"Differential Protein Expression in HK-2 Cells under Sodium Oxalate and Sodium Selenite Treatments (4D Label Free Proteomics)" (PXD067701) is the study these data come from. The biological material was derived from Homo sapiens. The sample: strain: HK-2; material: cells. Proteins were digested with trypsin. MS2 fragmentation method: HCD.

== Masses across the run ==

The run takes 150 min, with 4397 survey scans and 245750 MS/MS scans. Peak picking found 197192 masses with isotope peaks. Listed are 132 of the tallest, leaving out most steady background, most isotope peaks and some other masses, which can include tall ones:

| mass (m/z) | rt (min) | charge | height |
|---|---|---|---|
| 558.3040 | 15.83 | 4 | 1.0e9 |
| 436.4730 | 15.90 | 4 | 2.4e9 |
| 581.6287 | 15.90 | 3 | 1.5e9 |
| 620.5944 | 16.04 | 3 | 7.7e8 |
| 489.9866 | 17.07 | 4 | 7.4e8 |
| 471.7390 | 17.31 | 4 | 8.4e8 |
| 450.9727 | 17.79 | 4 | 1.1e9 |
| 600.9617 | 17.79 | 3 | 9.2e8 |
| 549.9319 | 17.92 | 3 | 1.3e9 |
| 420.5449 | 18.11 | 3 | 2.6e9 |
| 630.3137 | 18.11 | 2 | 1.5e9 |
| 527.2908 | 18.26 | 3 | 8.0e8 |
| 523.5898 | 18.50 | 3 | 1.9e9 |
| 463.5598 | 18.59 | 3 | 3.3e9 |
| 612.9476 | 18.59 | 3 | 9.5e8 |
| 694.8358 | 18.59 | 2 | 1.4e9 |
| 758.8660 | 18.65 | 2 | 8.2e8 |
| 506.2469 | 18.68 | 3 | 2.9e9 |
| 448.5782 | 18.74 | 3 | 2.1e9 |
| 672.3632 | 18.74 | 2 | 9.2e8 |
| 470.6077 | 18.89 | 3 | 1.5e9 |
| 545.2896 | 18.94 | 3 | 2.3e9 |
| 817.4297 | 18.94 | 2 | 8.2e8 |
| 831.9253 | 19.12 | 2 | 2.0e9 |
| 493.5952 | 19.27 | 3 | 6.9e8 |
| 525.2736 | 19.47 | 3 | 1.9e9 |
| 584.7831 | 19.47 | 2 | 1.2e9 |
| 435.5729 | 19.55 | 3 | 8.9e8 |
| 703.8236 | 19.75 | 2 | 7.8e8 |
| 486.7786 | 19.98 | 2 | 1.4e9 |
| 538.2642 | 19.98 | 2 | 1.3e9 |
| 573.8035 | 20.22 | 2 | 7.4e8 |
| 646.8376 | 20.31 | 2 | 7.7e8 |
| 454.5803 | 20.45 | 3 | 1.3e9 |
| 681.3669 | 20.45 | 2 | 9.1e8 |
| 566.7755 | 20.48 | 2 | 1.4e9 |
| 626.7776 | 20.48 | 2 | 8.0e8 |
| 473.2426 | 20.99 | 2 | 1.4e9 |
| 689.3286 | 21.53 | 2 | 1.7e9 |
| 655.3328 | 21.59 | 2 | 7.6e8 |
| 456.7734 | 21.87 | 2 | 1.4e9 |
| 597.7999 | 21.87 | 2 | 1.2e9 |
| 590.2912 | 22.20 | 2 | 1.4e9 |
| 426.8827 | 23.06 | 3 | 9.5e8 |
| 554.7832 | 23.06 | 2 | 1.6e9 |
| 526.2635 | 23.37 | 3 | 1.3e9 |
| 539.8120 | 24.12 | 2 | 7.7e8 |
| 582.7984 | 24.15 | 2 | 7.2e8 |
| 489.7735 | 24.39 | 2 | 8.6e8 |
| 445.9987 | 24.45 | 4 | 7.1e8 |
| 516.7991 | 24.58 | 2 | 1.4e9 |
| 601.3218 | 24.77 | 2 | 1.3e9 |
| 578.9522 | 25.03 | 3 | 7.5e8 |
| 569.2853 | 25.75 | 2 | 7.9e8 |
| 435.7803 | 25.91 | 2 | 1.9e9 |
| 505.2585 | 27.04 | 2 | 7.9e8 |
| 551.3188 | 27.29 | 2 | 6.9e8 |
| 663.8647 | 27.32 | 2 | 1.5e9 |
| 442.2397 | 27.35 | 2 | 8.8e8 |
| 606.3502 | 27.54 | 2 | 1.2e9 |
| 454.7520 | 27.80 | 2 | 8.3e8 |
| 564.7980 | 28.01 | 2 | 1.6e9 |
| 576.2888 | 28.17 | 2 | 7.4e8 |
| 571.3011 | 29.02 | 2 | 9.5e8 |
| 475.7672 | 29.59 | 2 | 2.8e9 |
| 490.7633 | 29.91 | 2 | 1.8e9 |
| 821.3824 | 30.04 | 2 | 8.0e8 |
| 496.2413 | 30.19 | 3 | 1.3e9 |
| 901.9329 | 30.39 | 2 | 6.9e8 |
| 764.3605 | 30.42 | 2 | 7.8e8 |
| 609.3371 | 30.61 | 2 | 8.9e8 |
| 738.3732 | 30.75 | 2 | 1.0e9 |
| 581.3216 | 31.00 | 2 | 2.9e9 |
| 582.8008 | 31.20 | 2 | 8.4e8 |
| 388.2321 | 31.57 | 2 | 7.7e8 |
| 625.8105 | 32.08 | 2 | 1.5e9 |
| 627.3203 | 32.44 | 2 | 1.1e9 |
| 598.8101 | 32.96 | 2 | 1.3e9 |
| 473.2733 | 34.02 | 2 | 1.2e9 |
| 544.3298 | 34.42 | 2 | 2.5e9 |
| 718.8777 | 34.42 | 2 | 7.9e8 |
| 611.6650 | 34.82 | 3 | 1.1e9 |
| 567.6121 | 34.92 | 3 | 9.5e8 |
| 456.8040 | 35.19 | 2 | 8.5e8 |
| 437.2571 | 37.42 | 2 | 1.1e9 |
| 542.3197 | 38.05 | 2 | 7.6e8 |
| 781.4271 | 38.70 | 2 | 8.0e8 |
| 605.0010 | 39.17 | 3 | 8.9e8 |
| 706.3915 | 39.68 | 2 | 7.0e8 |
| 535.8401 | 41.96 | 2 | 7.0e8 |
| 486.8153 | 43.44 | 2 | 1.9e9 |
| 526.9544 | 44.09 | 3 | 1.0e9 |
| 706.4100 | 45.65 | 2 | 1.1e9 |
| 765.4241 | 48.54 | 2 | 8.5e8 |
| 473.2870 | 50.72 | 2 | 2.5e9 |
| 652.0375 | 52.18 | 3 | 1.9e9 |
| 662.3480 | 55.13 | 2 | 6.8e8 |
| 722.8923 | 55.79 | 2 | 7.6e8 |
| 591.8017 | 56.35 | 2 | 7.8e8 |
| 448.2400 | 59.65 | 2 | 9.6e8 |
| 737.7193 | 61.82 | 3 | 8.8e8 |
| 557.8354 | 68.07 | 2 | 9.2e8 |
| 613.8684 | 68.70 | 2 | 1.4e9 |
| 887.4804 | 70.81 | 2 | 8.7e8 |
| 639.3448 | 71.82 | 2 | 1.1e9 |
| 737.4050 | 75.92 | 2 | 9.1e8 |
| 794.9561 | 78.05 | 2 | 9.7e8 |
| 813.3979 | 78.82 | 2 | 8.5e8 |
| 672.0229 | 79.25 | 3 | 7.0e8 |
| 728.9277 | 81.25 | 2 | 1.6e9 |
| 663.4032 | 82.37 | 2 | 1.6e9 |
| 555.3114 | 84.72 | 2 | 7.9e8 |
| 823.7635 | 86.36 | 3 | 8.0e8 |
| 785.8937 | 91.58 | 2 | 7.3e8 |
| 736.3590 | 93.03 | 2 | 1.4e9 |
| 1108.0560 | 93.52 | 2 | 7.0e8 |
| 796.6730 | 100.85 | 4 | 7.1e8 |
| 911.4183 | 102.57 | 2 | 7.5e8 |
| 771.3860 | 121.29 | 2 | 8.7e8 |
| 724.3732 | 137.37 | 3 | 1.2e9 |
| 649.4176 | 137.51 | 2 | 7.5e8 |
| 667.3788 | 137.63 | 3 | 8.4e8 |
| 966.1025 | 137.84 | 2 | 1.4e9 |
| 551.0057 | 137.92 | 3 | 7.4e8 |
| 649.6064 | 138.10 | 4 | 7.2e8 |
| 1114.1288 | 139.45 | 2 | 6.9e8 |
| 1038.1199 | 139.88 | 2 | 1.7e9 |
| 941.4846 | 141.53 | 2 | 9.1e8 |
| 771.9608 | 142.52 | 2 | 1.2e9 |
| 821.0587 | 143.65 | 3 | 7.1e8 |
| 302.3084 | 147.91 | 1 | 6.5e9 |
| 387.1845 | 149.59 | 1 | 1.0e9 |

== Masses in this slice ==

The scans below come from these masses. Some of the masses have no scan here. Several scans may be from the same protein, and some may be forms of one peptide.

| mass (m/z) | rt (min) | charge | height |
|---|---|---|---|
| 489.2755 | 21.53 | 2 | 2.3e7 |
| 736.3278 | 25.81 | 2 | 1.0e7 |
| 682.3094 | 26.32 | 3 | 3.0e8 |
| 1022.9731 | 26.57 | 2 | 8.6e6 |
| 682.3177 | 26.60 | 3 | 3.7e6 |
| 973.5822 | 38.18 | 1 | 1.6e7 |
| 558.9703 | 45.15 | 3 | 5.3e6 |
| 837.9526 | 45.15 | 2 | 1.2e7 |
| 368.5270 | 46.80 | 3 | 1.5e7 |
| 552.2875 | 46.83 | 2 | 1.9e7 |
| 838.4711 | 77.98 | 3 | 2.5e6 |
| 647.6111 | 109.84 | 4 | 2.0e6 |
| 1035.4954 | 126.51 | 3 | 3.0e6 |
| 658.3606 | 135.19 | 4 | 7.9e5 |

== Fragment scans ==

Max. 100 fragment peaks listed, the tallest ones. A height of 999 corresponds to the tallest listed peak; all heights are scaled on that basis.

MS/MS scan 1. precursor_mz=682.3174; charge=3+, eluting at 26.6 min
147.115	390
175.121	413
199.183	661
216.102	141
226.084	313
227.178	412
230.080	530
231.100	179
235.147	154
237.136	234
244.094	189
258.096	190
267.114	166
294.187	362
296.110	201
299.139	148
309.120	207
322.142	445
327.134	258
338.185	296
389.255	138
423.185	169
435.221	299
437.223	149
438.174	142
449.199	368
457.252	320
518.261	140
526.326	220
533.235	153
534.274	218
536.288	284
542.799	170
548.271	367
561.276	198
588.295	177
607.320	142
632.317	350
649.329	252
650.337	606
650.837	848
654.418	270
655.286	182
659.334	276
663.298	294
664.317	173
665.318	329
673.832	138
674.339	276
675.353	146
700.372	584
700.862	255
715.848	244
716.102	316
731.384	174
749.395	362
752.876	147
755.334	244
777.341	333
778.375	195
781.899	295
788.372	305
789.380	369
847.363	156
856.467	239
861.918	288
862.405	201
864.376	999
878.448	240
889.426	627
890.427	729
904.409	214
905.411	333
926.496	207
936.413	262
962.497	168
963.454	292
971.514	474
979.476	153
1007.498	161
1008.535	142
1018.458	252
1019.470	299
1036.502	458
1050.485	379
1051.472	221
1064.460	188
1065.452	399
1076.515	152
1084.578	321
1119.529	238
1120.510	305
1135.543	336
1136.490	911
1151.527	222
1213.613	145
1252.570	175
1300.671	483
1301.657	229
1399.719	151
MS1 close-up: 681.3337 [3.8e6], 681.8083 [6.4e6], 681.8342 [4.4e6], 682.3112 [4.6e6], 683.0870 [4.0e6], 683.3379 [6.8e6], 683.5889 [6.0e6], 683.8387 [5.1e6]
Best hit: SAYITPC[Carbamidomethyl]TTSVSNDVC[Carbamidomethyl]NR 99%
Ion assignments: 175.121 (y1 +R), 449.199 (y3 +C[Carbamidomethyl]N), 548.271 (y4 +V), 663.298 (y5 +D), 777.341 (y6 +N), 864.376 (y7 +S), 963.454 (y8 +V), 1050.485 (y9 +S), 1151.527 (y10 +T), 1252.570 (y11 +T), 755.334 (y13^2 +PC[Carbamidomethyl]), 862.405 (y15^2 +IT), 322.142 (b3 +SAY), 518.261 (b5-H2O)

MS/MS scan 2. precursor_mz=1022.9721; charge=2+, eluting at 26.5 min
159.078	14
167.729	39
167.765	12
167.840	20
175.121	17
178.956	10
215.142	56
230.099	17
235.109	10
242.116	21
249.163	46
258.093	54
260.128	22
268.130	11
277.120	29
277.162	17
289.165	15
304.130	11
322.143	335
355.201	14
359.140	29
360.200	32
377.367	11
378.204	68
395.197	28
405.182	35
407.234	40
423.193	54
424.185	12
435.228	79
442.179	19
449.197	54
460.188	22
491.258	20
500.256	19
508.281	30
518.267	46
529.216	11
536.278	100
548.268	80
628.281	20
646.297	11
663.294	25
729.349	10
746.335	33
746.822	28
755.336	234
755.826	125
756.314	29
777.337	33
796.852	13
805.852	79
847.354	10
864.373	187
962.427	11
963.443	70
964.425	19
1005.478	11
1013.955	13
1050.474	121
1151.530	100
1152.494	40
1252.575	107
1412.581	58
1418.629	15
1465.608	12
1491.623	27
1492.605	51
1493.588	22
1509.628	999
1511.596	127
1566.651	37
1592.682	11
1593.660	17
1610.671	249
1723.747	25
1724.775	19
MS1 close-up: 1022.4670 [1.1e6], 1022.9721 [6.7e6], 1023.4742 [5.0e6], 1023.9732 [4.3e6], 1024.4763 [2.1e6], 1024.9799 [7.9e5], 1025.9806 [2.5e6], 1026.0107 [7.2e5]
Same neutral mass as scan 1, at another charge and at about the same time. Shared peaks include scan 1's y5, y6, y7, y8, y9, y10, y11 and y13^2.
Best hit: SAYITPC[Carbamidomethyl]TTSVSNDVC[Carbamidomethyl]NR 99%
Ion assignments: 175.121 (y1 +R), 289.165 (y2 +N), 449.197 (y3 +C[Carbamidomethyl]), 548.268 (y4 +V), 663.294 (y5 +D), 777.337 (y6 +N), 864.373 (y7 +S), 963.443 (y8 +V), 1050.474 (y9 +S), 1151.530 (y10 +T), 1252.575 (y11 +T), 755.336 (y13^2 +PC[Carbamidomethyl]), 805.852 (y14^2 +T), 159.078 (b2 +SA), 322.143 (b3 +Y), 435.228 (b4 +I), 536.278 (b5 +T), 847.354 (y7-NH3), 746.335 (y13-H2O^2), 746.822 (y13-NH3^2), 1592.682 (y14-H2O), 1593.660 (y14-NH3), 796.852 (y14-H2O^2), 304.130 (b3-H2O), 518.267 (b5-H2O), 407.234 (a4), 508.281 (a5), 1013.955 (p-H2O^2), 215.142 (int. IT), 230.099 (int. PC[Carbamidomethyl]-CO), 235.109 (int. AY), 258.093 (int. PC[Carbamidomethyl]), 359.140 (int. TPC[Carbamidomethyl]), 378.204 (int. YIT), 460.188 (int. TPC[Carbamidomethyl]T), 646.297 (int. PC[Carbamidomethyl]TTSV)

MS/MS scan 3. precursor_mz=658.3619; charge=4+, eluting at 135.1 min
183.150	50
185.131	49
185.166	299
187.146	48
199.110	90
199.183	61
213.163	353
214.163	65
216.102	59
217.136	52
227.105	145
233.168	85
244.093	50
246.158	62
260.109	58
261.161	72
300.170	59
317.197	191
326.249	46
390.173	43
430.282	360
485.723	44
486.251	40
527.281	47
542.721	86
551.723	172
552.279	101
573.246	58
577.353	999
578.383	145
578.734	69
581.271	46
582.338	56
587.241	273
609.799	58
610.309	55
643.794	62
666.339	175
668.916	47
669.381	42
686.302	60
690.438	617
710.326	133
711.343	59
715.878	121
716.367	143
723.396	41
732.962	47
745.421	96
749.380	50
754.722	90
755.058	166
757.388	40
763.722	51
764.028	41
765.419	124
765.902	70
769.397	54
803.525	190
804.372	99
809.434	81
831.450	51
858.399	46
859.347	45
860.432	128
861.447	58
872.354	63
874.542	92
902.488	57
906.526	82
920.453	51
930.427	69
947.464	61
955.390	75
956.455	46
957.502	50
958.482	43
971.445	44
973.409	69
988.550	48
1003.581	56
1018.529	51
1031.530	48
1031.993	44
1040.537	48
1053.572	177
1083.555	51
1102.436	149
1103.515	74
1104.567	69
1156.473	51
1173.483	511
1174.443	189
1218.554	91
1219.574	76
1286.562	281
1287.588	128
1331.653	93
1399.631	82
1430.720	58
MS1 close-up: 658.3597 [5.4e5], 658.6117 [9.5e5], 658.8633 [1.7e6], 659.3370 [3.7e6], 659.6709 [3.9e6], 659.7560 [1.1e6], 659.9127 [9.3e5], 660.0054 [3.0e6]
Best hit: VLLPEYGGTK[Carbamyl]VVLDDKDYFLFR 35%
Ion assignments: 582.338 (y4), 860.432 (y6 +DY), 552.279 (y8^2 +DK), 609.799 (y9^2 +D), 1331.653 (y10 +L), 666.339 (y10^2), 1430.720 (y11 +V), 715.878 (y11^2), 958.482 (y16^2), 1104.567 (y18^2 +EY), 213.163 (b2 +VL), 326.249 (b3 +L), 486.251 (y7-NH3^2), 1031.530 (y17-NH3^2), 185.166 (a2)

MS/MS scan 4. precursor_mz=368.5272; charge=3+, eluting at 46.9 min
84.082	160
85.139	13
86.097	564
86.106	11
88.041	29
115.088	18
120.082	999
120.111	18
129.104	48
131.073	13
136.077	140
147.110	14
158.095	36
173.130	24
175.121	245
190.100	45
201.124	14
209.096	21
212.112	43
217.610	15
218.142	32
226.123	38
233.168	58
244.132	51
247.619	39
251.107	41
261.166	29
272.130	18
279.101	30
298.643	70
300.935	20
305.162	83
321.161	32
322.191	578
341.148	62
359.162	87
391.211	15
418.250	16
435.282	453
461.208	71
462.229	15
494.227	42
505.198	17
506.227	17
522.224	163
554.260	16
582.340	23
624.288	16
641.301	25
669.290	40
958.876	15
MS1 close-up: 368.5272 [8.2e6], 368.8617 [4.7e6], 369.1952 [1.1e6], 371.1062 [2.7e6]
Best hit: DKDYFLFR 99%
Ion assignments: 175.121 (y1 +R), 322.191 (y2 +F), 435.282 (y3 +L), 218.142 (y3^2), 582.340 (y4 +F), 244.132 (b2 +DK), 359.162 (b3 +D), 522.224 (b4 +Y), 669.290 (b5 +F), 158.095 (y1-NH3), 305.162 (y2-NH3), 418.250 (y3-NH3), 226.123 (b2-H2O), 341.148 (b3-H2O), 505.198 (b4-NH3), 88.041 (a1), 494.227 (a4), 641.301 (a5), 251.107 (int. DY-CO), 279.101 (int. DY), 84.082 (immonium K-NH3), 86.097 (immonium L/I), 120.082 (immonium F), 136.077 (immonium Y)

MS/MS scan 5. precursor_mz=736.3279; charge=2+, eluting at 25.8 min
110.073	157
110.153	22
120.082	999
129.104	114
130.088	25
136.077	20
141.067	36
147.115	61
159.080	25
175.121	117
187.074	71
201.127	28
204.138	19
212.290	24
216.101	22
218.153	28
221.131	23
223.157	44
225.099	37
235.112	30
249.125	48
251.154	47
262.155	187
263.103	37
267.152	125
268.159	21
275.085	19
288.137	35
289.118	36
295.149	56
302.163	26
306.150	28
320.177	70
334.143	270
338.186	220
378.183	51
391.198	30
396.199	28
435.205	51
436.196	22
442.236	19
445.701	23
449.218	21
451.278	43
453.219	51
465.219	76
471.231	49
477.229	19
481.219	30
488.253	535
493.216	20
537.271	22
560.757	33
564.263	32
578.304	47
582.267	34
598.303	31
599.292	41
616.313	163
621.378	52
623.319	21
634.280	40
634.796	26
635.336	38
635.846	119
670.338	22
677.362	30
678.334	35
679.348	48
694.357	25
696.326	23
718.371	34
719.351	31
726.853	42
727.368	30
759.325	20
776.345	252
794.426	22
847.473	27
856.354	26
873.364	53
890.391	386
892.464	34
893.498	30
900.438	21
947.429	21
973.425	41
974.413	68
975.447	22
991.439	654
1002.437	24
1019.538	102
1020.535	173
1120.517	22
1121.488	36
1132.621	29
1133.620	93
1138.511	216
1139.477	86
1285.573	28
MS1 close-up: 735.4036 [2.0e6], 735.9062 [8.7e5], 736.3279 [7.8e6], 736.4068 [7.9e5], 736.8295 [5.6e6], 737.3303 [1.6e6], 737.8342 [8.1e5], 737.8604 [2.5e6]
Best hit: ADFFTNC[Carbamidomethyl]QPESR 99%
Ion assignments: 175.121 (y1 +R), 262.155 (y2 +S), 391.198 (y3 +E), 488.253 (y4 +P), 616.313 (y5 +Q), 776.345 (y6 +C[Carbamidomethyl]), 890.391 (y7 +N), 445.701 (y7^2), 991.439 (y8 +T), 1138.511 (y9 +F), 1285.573 (y10 +F), 187.074 (b2 +AD), 334.143 (b3 +F), 481.219 (b4 +F), 582.267 (b5 +T), 598.303 (y5-H2O), 759.325 (y6-NH3), 873.364 (y7-NH3), 973.425 (y8-H2O), 974.413 (y8-NH3), 1121.488 (y9-NH3), 560.757 (y9-H2O^2), 159.080 (a2), 306.150 (a3), 453.219 (a4), 216.101 (int. TN), 221.131 (int. FT-CO), 249.125 (int. FT), 267.152 (int. FF-CO), 275.085 (int. NC[Carbamidomethyl]), 295.149 (int. FF), 396.199 (int. FFT), 120.082 (immonium F)

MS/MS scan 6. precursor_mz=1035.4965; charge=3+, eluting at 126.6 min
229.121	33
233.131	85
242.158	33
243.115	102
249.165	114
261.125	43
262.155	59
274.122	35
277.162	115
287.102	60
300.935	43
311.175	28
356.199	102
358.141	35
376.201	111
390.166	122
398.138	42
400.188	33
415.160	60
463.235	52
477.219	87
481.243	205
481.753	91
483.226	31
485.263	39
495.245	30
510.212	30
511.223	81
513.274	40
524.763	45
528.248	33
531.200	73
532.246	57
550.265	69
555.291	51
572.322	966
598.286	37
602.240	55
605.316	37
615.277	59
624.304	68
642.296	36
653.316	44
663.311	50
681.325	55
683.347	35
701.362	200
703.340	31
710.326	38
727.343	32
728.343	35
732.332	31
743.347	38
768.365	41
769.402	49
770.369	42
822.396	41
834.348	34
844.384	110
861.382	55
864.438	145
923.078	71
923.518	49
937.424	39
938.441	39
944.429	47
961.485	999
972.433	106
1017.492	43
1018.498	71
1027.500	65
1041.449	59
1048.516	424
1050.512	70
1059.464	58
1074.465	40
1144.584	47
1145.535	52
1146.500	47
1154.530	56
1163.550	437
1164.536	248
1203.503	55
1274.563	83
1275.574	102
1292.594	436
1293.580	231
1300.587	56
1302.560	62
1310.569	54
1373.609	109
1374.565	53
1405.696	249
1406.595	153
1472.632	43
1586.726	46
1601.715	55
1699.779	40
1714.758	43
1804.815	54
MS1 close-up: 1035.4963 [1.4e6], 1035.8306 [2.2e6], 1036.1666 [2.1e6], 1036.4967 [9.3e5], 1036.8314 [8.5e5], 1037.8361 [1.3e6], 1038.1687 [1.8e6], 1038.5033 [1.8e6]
Best hit: IYWSMYQSLQGNDLLEDSPYEPVNSR 99%
Ion assignments: 262.155 (y2 +SR), 376.201 (y3 +N), 572.322 (y5 +PV), 701.362 (y6 +E), 864.438 (y7 +Y), 961.485 (y8 +P), 481.243 (y8^2), 1048.516 (y9 +S), 524.763 (y9^2), 1163.550 (y10 +D), 1292.594 (y11 +E), 1405.696 (y12 +L), 703.340 (y12^2), 1804.815 (y16), 277.162 (b2 +IY), 463.235 (b3 +W), 550.265 (b4 +S), 681.325 (b5 +M), 844.384 (b6 +Y), 972.433 (b7 +Q), 1059.464 (b8 +S), 1300.587 (b10 +LQ), 1586.726 (b13 +GND), 1699.779 (b14 +L), 555.291 (y5-NH3), 683.347 (y6-H2O), 944.429 (y8-NH3), 1145.535 (y10-H2O), 1146.500 (y10-NH3), 1274.563 (y11-H2O), 1275.574 (y11-NH3), 532.246 (b4-H2O), 663.311 (b5-H2O), 1041.449 (b8-H2O), 1154.530 (b9-H2O), 249.165 (a2), 653.316 (a5), 229.121 (int. DL), 233.131 (int. PY-CO), 261.125 (int. PY), 274.122 (int. WS), 287.102 (int. GND), 311.175 (int. PVN), 400.188 (int. GNDL), 415.160 (int. QGND)

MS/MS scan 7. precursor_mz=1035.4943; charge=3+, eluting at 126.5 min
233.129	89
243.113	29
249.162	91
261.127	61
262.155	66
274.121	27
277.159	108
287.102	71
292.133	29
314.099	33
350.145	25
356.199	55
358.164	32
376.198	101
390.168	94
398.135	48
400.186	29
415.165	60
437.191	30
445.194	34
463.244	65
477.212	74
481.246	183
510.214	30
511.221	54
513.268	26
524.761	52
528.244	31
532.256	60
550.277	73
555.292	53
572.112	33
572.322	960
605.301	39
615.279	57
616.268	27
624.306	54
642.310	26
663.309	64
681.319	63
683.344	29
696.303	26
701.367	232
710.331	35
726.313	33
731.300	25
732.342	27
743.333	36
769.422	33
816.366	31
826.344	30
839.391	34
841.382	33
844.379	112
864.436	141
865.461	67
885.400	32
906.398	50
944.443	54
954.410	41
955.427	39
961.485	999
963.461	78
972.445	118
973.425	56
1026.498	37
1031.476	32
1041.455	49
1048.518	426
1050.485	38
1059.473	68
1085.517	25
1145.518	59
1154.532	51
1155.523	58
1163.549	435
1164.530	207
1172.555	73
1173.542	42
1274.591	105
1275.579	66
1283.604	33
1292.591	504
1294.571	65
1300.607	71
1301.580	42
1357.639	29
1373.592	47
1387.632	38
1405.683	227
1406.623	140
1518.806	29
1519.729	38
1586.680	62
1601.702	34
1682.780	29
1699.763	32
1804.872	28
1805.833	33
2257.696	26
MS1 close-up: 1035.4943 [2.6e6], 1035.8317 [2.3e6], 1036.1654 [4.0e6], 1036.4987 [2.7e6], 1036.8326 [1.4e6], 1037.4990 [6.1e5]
The same precursor as scan 6 and at about the same time. The peaks in common include that scan's y7, y8, y8^2, y9, y9^2, y10, y11 and y12.
Best hit: IYWSMYQSLQGNDLLEDSPYEPVNSR 99%
Ion assignments: 262.155 (y2 +SR), 376.198 (y3 +N), 572.322 (y5 +PV), 701.367 (y6 +E), 864.436 (y7 +Y), 961.485 (y8 +P), 481.246 (y8^2), 1048.518 (y9 +S), 524.761 (y9^2), 1163.549 (y10 +D), 1292.591 (y11 +E), 1405.683 (y12 +L), 1804.872 (y16), 277.159 (b2 +IY), 463.244 (b3 +W), 550.277 (b4 +S), 681.319 (b5 +M), 844.379 (b6 +Y), 972.445 (b7 +Q), 1059.473 (b8 +S), 1172.555 (b9 +L), 1300.607 (b10 +Q), 1357.639 (b11 +G), 555.292 (y5-NH3), 1274.591 (y11-H2O), 1275.579 (y11-NH3), 532.256 (b4-H2O), 663.309 (b5-H2O), 955.427 (b7-NH3), 1041.455 (b8-H2O), 1154.532 (b9-H2O), 1155.523 (b9-NH3), 1283.604 (b10-NH3), 1682.780 (b14-NH3), 249.162 (a2), 944.443 (a7), 1031.476 (a8), 233.129 (int. PY-CO), 261.127 (int. PY), 274.121 (int. WS), 287.102 (int. GND), 292.133 (int. YQ), 358.164 (int. LED), 390.168 (int. PYE), 400.186 (int. GNDL), 415.165 (int. QGND)

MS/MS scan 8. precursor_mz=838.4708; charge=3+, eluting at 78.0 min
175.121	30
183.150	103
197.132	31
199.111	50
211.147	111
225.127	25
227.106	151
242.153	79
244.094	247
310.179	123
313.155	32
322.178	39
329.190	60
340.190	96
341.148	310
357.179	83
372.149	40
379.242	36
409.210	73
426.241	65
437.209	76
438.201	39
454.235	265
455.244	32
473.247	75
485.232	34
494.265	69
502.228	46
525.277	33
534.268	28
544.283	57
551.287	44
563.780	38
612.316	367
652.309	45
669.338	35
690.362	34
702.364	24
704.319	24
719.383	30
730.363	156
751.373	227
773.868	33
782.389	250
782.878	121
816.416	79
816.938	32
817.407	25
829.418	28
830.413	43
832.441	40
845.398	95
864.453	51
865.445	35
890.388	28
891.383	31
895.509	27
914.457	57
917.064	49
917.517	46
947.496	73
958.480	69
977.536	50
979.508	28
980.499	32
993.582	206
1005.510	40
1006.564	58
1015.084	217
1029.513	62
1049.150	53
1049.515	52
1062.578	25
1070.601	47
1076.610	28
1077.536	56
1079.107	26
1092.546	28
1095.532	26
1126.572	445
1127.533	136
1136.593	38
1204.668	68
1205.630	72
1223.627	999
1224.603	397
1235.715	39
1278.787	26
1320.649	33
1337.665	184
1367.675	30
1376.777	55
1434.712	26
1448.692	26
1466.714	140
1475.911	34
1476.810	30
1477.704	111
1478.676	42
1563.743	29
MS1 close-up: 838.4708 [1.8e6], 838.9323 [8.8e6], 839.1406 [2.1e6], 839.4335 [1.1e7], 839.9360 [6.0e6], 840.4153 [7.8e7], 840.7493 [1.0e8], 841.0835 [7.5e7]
Best hit: GGEIQPVSVKVGDK[Carbamyl]VLLPEYGGTK 20%; alternatively GGEIQPVSVK[Carbamyl]VGDKVLLPEYGGTK 15%
Ion assignments, taking the likeliest candidate: 525.277 (y5), 751.373 (y7 +PE), 864.453 (y8 +L), 977.536 (y9 +L), 1076.610 (y10 +V), 1015.084 (y19^2), 1079.107 (y20^2 +Q), 244.094 (b3 +GGE), 357.179 (b4 +I), 485.232 (b5 +Q), 719.383 (b14^2), 1006.564 (y19-NH3^2), 1070.601 (y20-NH3^2)

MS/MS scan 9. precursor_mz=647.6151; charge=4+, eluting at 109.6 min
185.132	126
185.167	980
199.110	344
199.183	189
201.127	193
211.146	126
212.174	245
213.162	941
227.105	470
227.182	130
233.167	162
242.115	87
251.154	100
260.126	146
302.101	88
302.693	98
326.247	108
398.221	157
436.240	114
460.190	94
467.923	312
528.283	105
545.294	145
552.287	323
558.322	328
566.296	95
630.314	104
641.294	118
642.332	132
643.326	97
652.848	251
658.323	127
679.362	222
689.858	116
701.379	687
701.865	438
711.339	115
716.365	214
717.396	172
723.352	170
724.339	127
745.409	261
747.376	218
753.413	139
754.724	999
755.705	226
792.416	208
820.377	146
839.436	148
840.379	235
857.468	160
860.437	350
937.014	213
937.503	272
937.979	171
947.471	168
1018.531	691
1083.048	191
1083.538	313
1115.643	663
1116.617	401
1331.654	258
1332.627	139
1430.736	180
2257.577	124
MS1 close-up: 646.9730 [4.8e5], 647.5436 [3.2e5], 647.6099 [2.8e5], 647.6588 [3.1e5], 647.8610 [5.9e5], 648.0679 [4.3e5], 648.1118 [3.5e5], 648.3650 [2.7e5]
Best hit: VLLPEYGGTKVVLDDKDYFLFR 90%
Ion assignments: 745.409 (y5), 860.437 (y6 +D), 552.287 (y8^2 +DK), 1331.654 (y10 +LD), 1430.736 (y11 +V), 937.014 (y16^2), 1018.531 (y17^2 +Y), 679.362 (y17^3), 1083.048 (y18^2 +E), 754.724 (y19^3 +P), 566.296 (y19^4), 792.416 (y20^3 +L), 213.162 (b2 +VL), 326.247 (b3 +L), 185.167 (a2)

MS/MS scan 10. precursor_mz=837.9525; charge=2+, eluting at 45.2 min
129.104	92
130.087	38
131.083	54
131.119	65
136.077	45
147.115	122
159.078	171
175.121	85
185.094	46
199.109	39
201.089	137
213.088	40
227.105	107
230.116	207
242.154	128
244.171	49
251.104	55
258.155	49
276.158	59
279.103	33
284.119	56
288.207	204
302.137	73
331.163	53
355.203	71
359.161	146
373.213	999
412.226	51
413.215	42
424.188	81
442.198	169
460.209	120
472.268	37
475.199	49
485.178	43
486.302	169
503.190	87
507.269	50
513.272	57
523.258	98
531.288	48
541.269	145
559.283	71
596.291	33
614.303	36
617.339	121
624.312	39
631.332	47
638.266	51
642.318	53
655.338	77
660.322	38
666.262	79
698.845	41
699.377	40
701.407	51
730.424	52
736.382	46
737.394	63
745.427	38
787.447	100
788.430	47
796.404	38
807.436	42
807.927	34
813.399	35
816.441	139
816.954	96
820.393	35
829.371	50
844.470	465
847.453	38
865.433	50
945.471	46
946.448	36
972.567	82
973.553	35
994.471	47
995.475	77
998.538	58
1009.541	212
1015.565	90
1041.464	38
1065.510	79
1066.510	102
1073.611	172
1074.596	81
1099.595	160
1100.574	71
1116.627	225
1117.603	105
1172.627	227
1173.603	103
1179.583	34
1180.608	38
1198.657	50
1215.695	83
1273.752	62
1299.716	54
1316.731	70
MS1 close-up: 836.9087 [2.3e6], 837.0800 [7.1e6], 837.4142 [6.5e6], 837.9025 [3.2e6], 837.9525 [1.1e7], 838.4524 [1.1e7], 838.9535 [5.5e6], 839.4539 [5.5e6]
Best hit: SAAETVTK[Carbamyl]GGIMLPEK 90%
Ion assignments: 147.115 (y1 +K), 276.158 (y2 +E), 373.213 (y3 +P), 486.302 (y4 +L), 617.339 (y5 +M), 730.424 (y6 +I), 787.447 (y7 +G), 844.470 (y8 +G), 1015.565 (y9 +K[Carbamyl]), 1116.627 (y10 +T), 1215.695 (y11 +V), 1316.731 (y12 +T), 159.078 (b2 +SA), 230.116 (b3 +A), 359.161 (b4 +E), 460.209 (b5 +T), 559.283 (b6 +V), 660.322 (b7 +T), 945.471 (b10 +K[Carbamyl]GG), 129.104 (y1-H2O), 130.087 (y1-NH3), 355.203 (y3-H2O), 998.538 (y9-NH3), 1099.595 (y10-NH3), 1198.657 (y11-NH3), 1299.716 (y12-NH3), 442.198 (b5-H2O), 541.269 (b6-H2O), 642.318 (b7-H2O), 131.083 (a2), 331.163 (a4), 199.109 (int. PE-CO), 201.089 (int. AE), 227.105 (int. PE), 302.137 (int. AET)

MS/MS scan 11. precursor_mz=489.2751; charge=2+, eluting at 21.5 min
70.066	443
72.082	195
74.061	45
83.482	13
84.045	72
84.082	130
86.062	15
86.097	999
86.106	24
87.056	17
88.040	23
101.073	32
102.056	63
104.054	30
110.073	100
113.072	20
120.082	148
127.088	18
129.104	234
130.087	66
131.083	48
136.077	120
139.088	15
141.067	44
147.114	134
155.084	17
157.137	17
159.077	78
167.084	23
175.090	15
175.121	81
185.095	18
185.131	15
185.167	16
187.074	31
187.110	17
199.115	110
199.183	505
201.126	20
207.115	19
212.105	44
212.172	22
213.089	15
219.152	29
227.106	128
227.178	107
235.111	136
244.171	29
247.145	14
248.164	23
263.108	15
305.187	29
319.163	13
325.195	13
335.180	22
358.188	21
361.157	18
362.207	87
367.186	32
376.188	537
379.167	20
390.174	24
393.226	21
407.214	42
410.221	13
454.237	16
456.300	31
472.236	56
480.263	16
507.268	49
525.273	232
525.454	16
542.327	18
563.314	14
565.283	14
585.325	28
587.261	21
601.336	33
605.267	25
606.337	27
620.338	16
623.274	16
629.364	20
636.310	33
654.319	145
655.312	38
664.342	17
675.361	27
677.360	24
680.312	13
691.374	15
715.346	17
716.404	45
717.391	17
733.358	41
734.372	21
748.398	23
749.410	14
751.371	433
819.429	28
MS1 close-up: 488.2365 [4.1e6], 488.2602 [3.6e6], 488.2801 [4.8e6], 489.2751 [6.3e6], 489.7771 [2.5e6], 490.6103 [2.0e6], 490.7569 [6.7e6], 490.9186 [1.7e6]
Best hit: LLPEYGGTK 99%
Ion assignments: 147.114 (y1 +K), 248.164 (y2 +T), 305.187 (y3 +G), 362.207 (y4 +G), 525.273 (y5 +Y), 654.319 (y6 +E), 751.371 (y7 +P), 376.188 (y7^2), 227.178 (b2 +LL), 129.104 (y1-H2O), 130.087 (y1-NH3), 636.310 (y6-H2O), 733.358 (y7-H2O), 367.186 (y7-H2O^2), 199.183 (a2), 131.083 (int. GT-CO), 141.067 (int. GT-H2O), 159.077 (int. GT), 227.106 (int. PE), 379.167 (int. YGGT), 605.267 (int. PEYGGT), 70.066 (immonium P), 74.061 (immonium T), 84.045 (immonium E-H2O), 84.082 (immonium K-NH3), 86.097 (immonium L/I), 102.056 (immonium E), 136.077 (immonium Y)

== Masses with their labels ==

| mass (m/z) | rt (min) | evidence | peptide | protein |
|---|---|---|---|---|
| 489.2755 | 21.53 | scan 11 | LLPEYGGTK | HSPE1 |
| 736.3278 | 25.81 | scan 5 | ADFFTNC[Carbamidomethyl]QPESR | GFRA1 |
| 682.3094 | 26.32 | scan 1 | SAYITPC[Carbamidomethyl]TTSVSNDVC[Carbamidomethyl]NR | GFRA1 |
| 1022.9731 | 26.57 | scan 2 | SAYITPC[Carbamidomethyl]TTSVSNDVC[Carbamidomethyl]NR | GFRA1 |
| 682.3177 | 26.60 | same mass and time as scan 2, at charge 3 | SAYITPC[Carbamidomethyl]TTSVSNDVC[Carbamidomethyl]NR | GFRA1 |
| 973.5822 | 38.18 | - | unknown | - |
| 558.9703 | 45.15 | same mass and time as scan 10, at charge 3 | SAAETVTK[Carbamyl]GGIMLPEK | HSPE1 |
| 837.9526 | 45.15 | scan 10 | SAAETVTK[Carbamyl]GGIMLPEK | HSPE1 |
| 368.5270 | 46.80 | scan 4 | DKDYFLFR | HSPE1 |
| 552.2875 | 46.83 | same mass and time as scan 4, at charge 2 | DKDYFLFR | HSPE1 |
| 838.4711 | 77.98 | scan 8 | GGEIQPVSVKVGDK[Carbamyl]VLLPEYGGTK (only a guess) | HSPE1, if the peptide is right |
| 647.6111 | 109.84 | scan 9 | VLLPEYGGTKVVLDDKDYFLFR | HSPE1 |
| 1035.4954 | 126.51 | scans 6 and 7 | IYWSMYQSLQGNDLLEDSPYEPVNSR | GFRA1 |
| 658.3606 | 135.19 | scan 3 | VLLPEYGGTK[Carbamyl]VVLDDKDYFLFR (only a guess) | HSPE1, if the peptide is right |

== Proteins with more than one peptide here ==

- Scans 1, 2, 5, 6 and 7: 3 peptides of GDNF family receptor alpha-1 (GFRA1, P56159). These scans cover residues 102-127, 172-189 and 261-272 of its 465 residues.
- Scans 4, 9, 10 and 11: 4 peptides of 10 kDa heat shock protein, mitochondrial (HSPE1, P61604). These scans cover residues 21-36 and 71-92 of its 102 residues. Scans 3 and 8 may belong here too.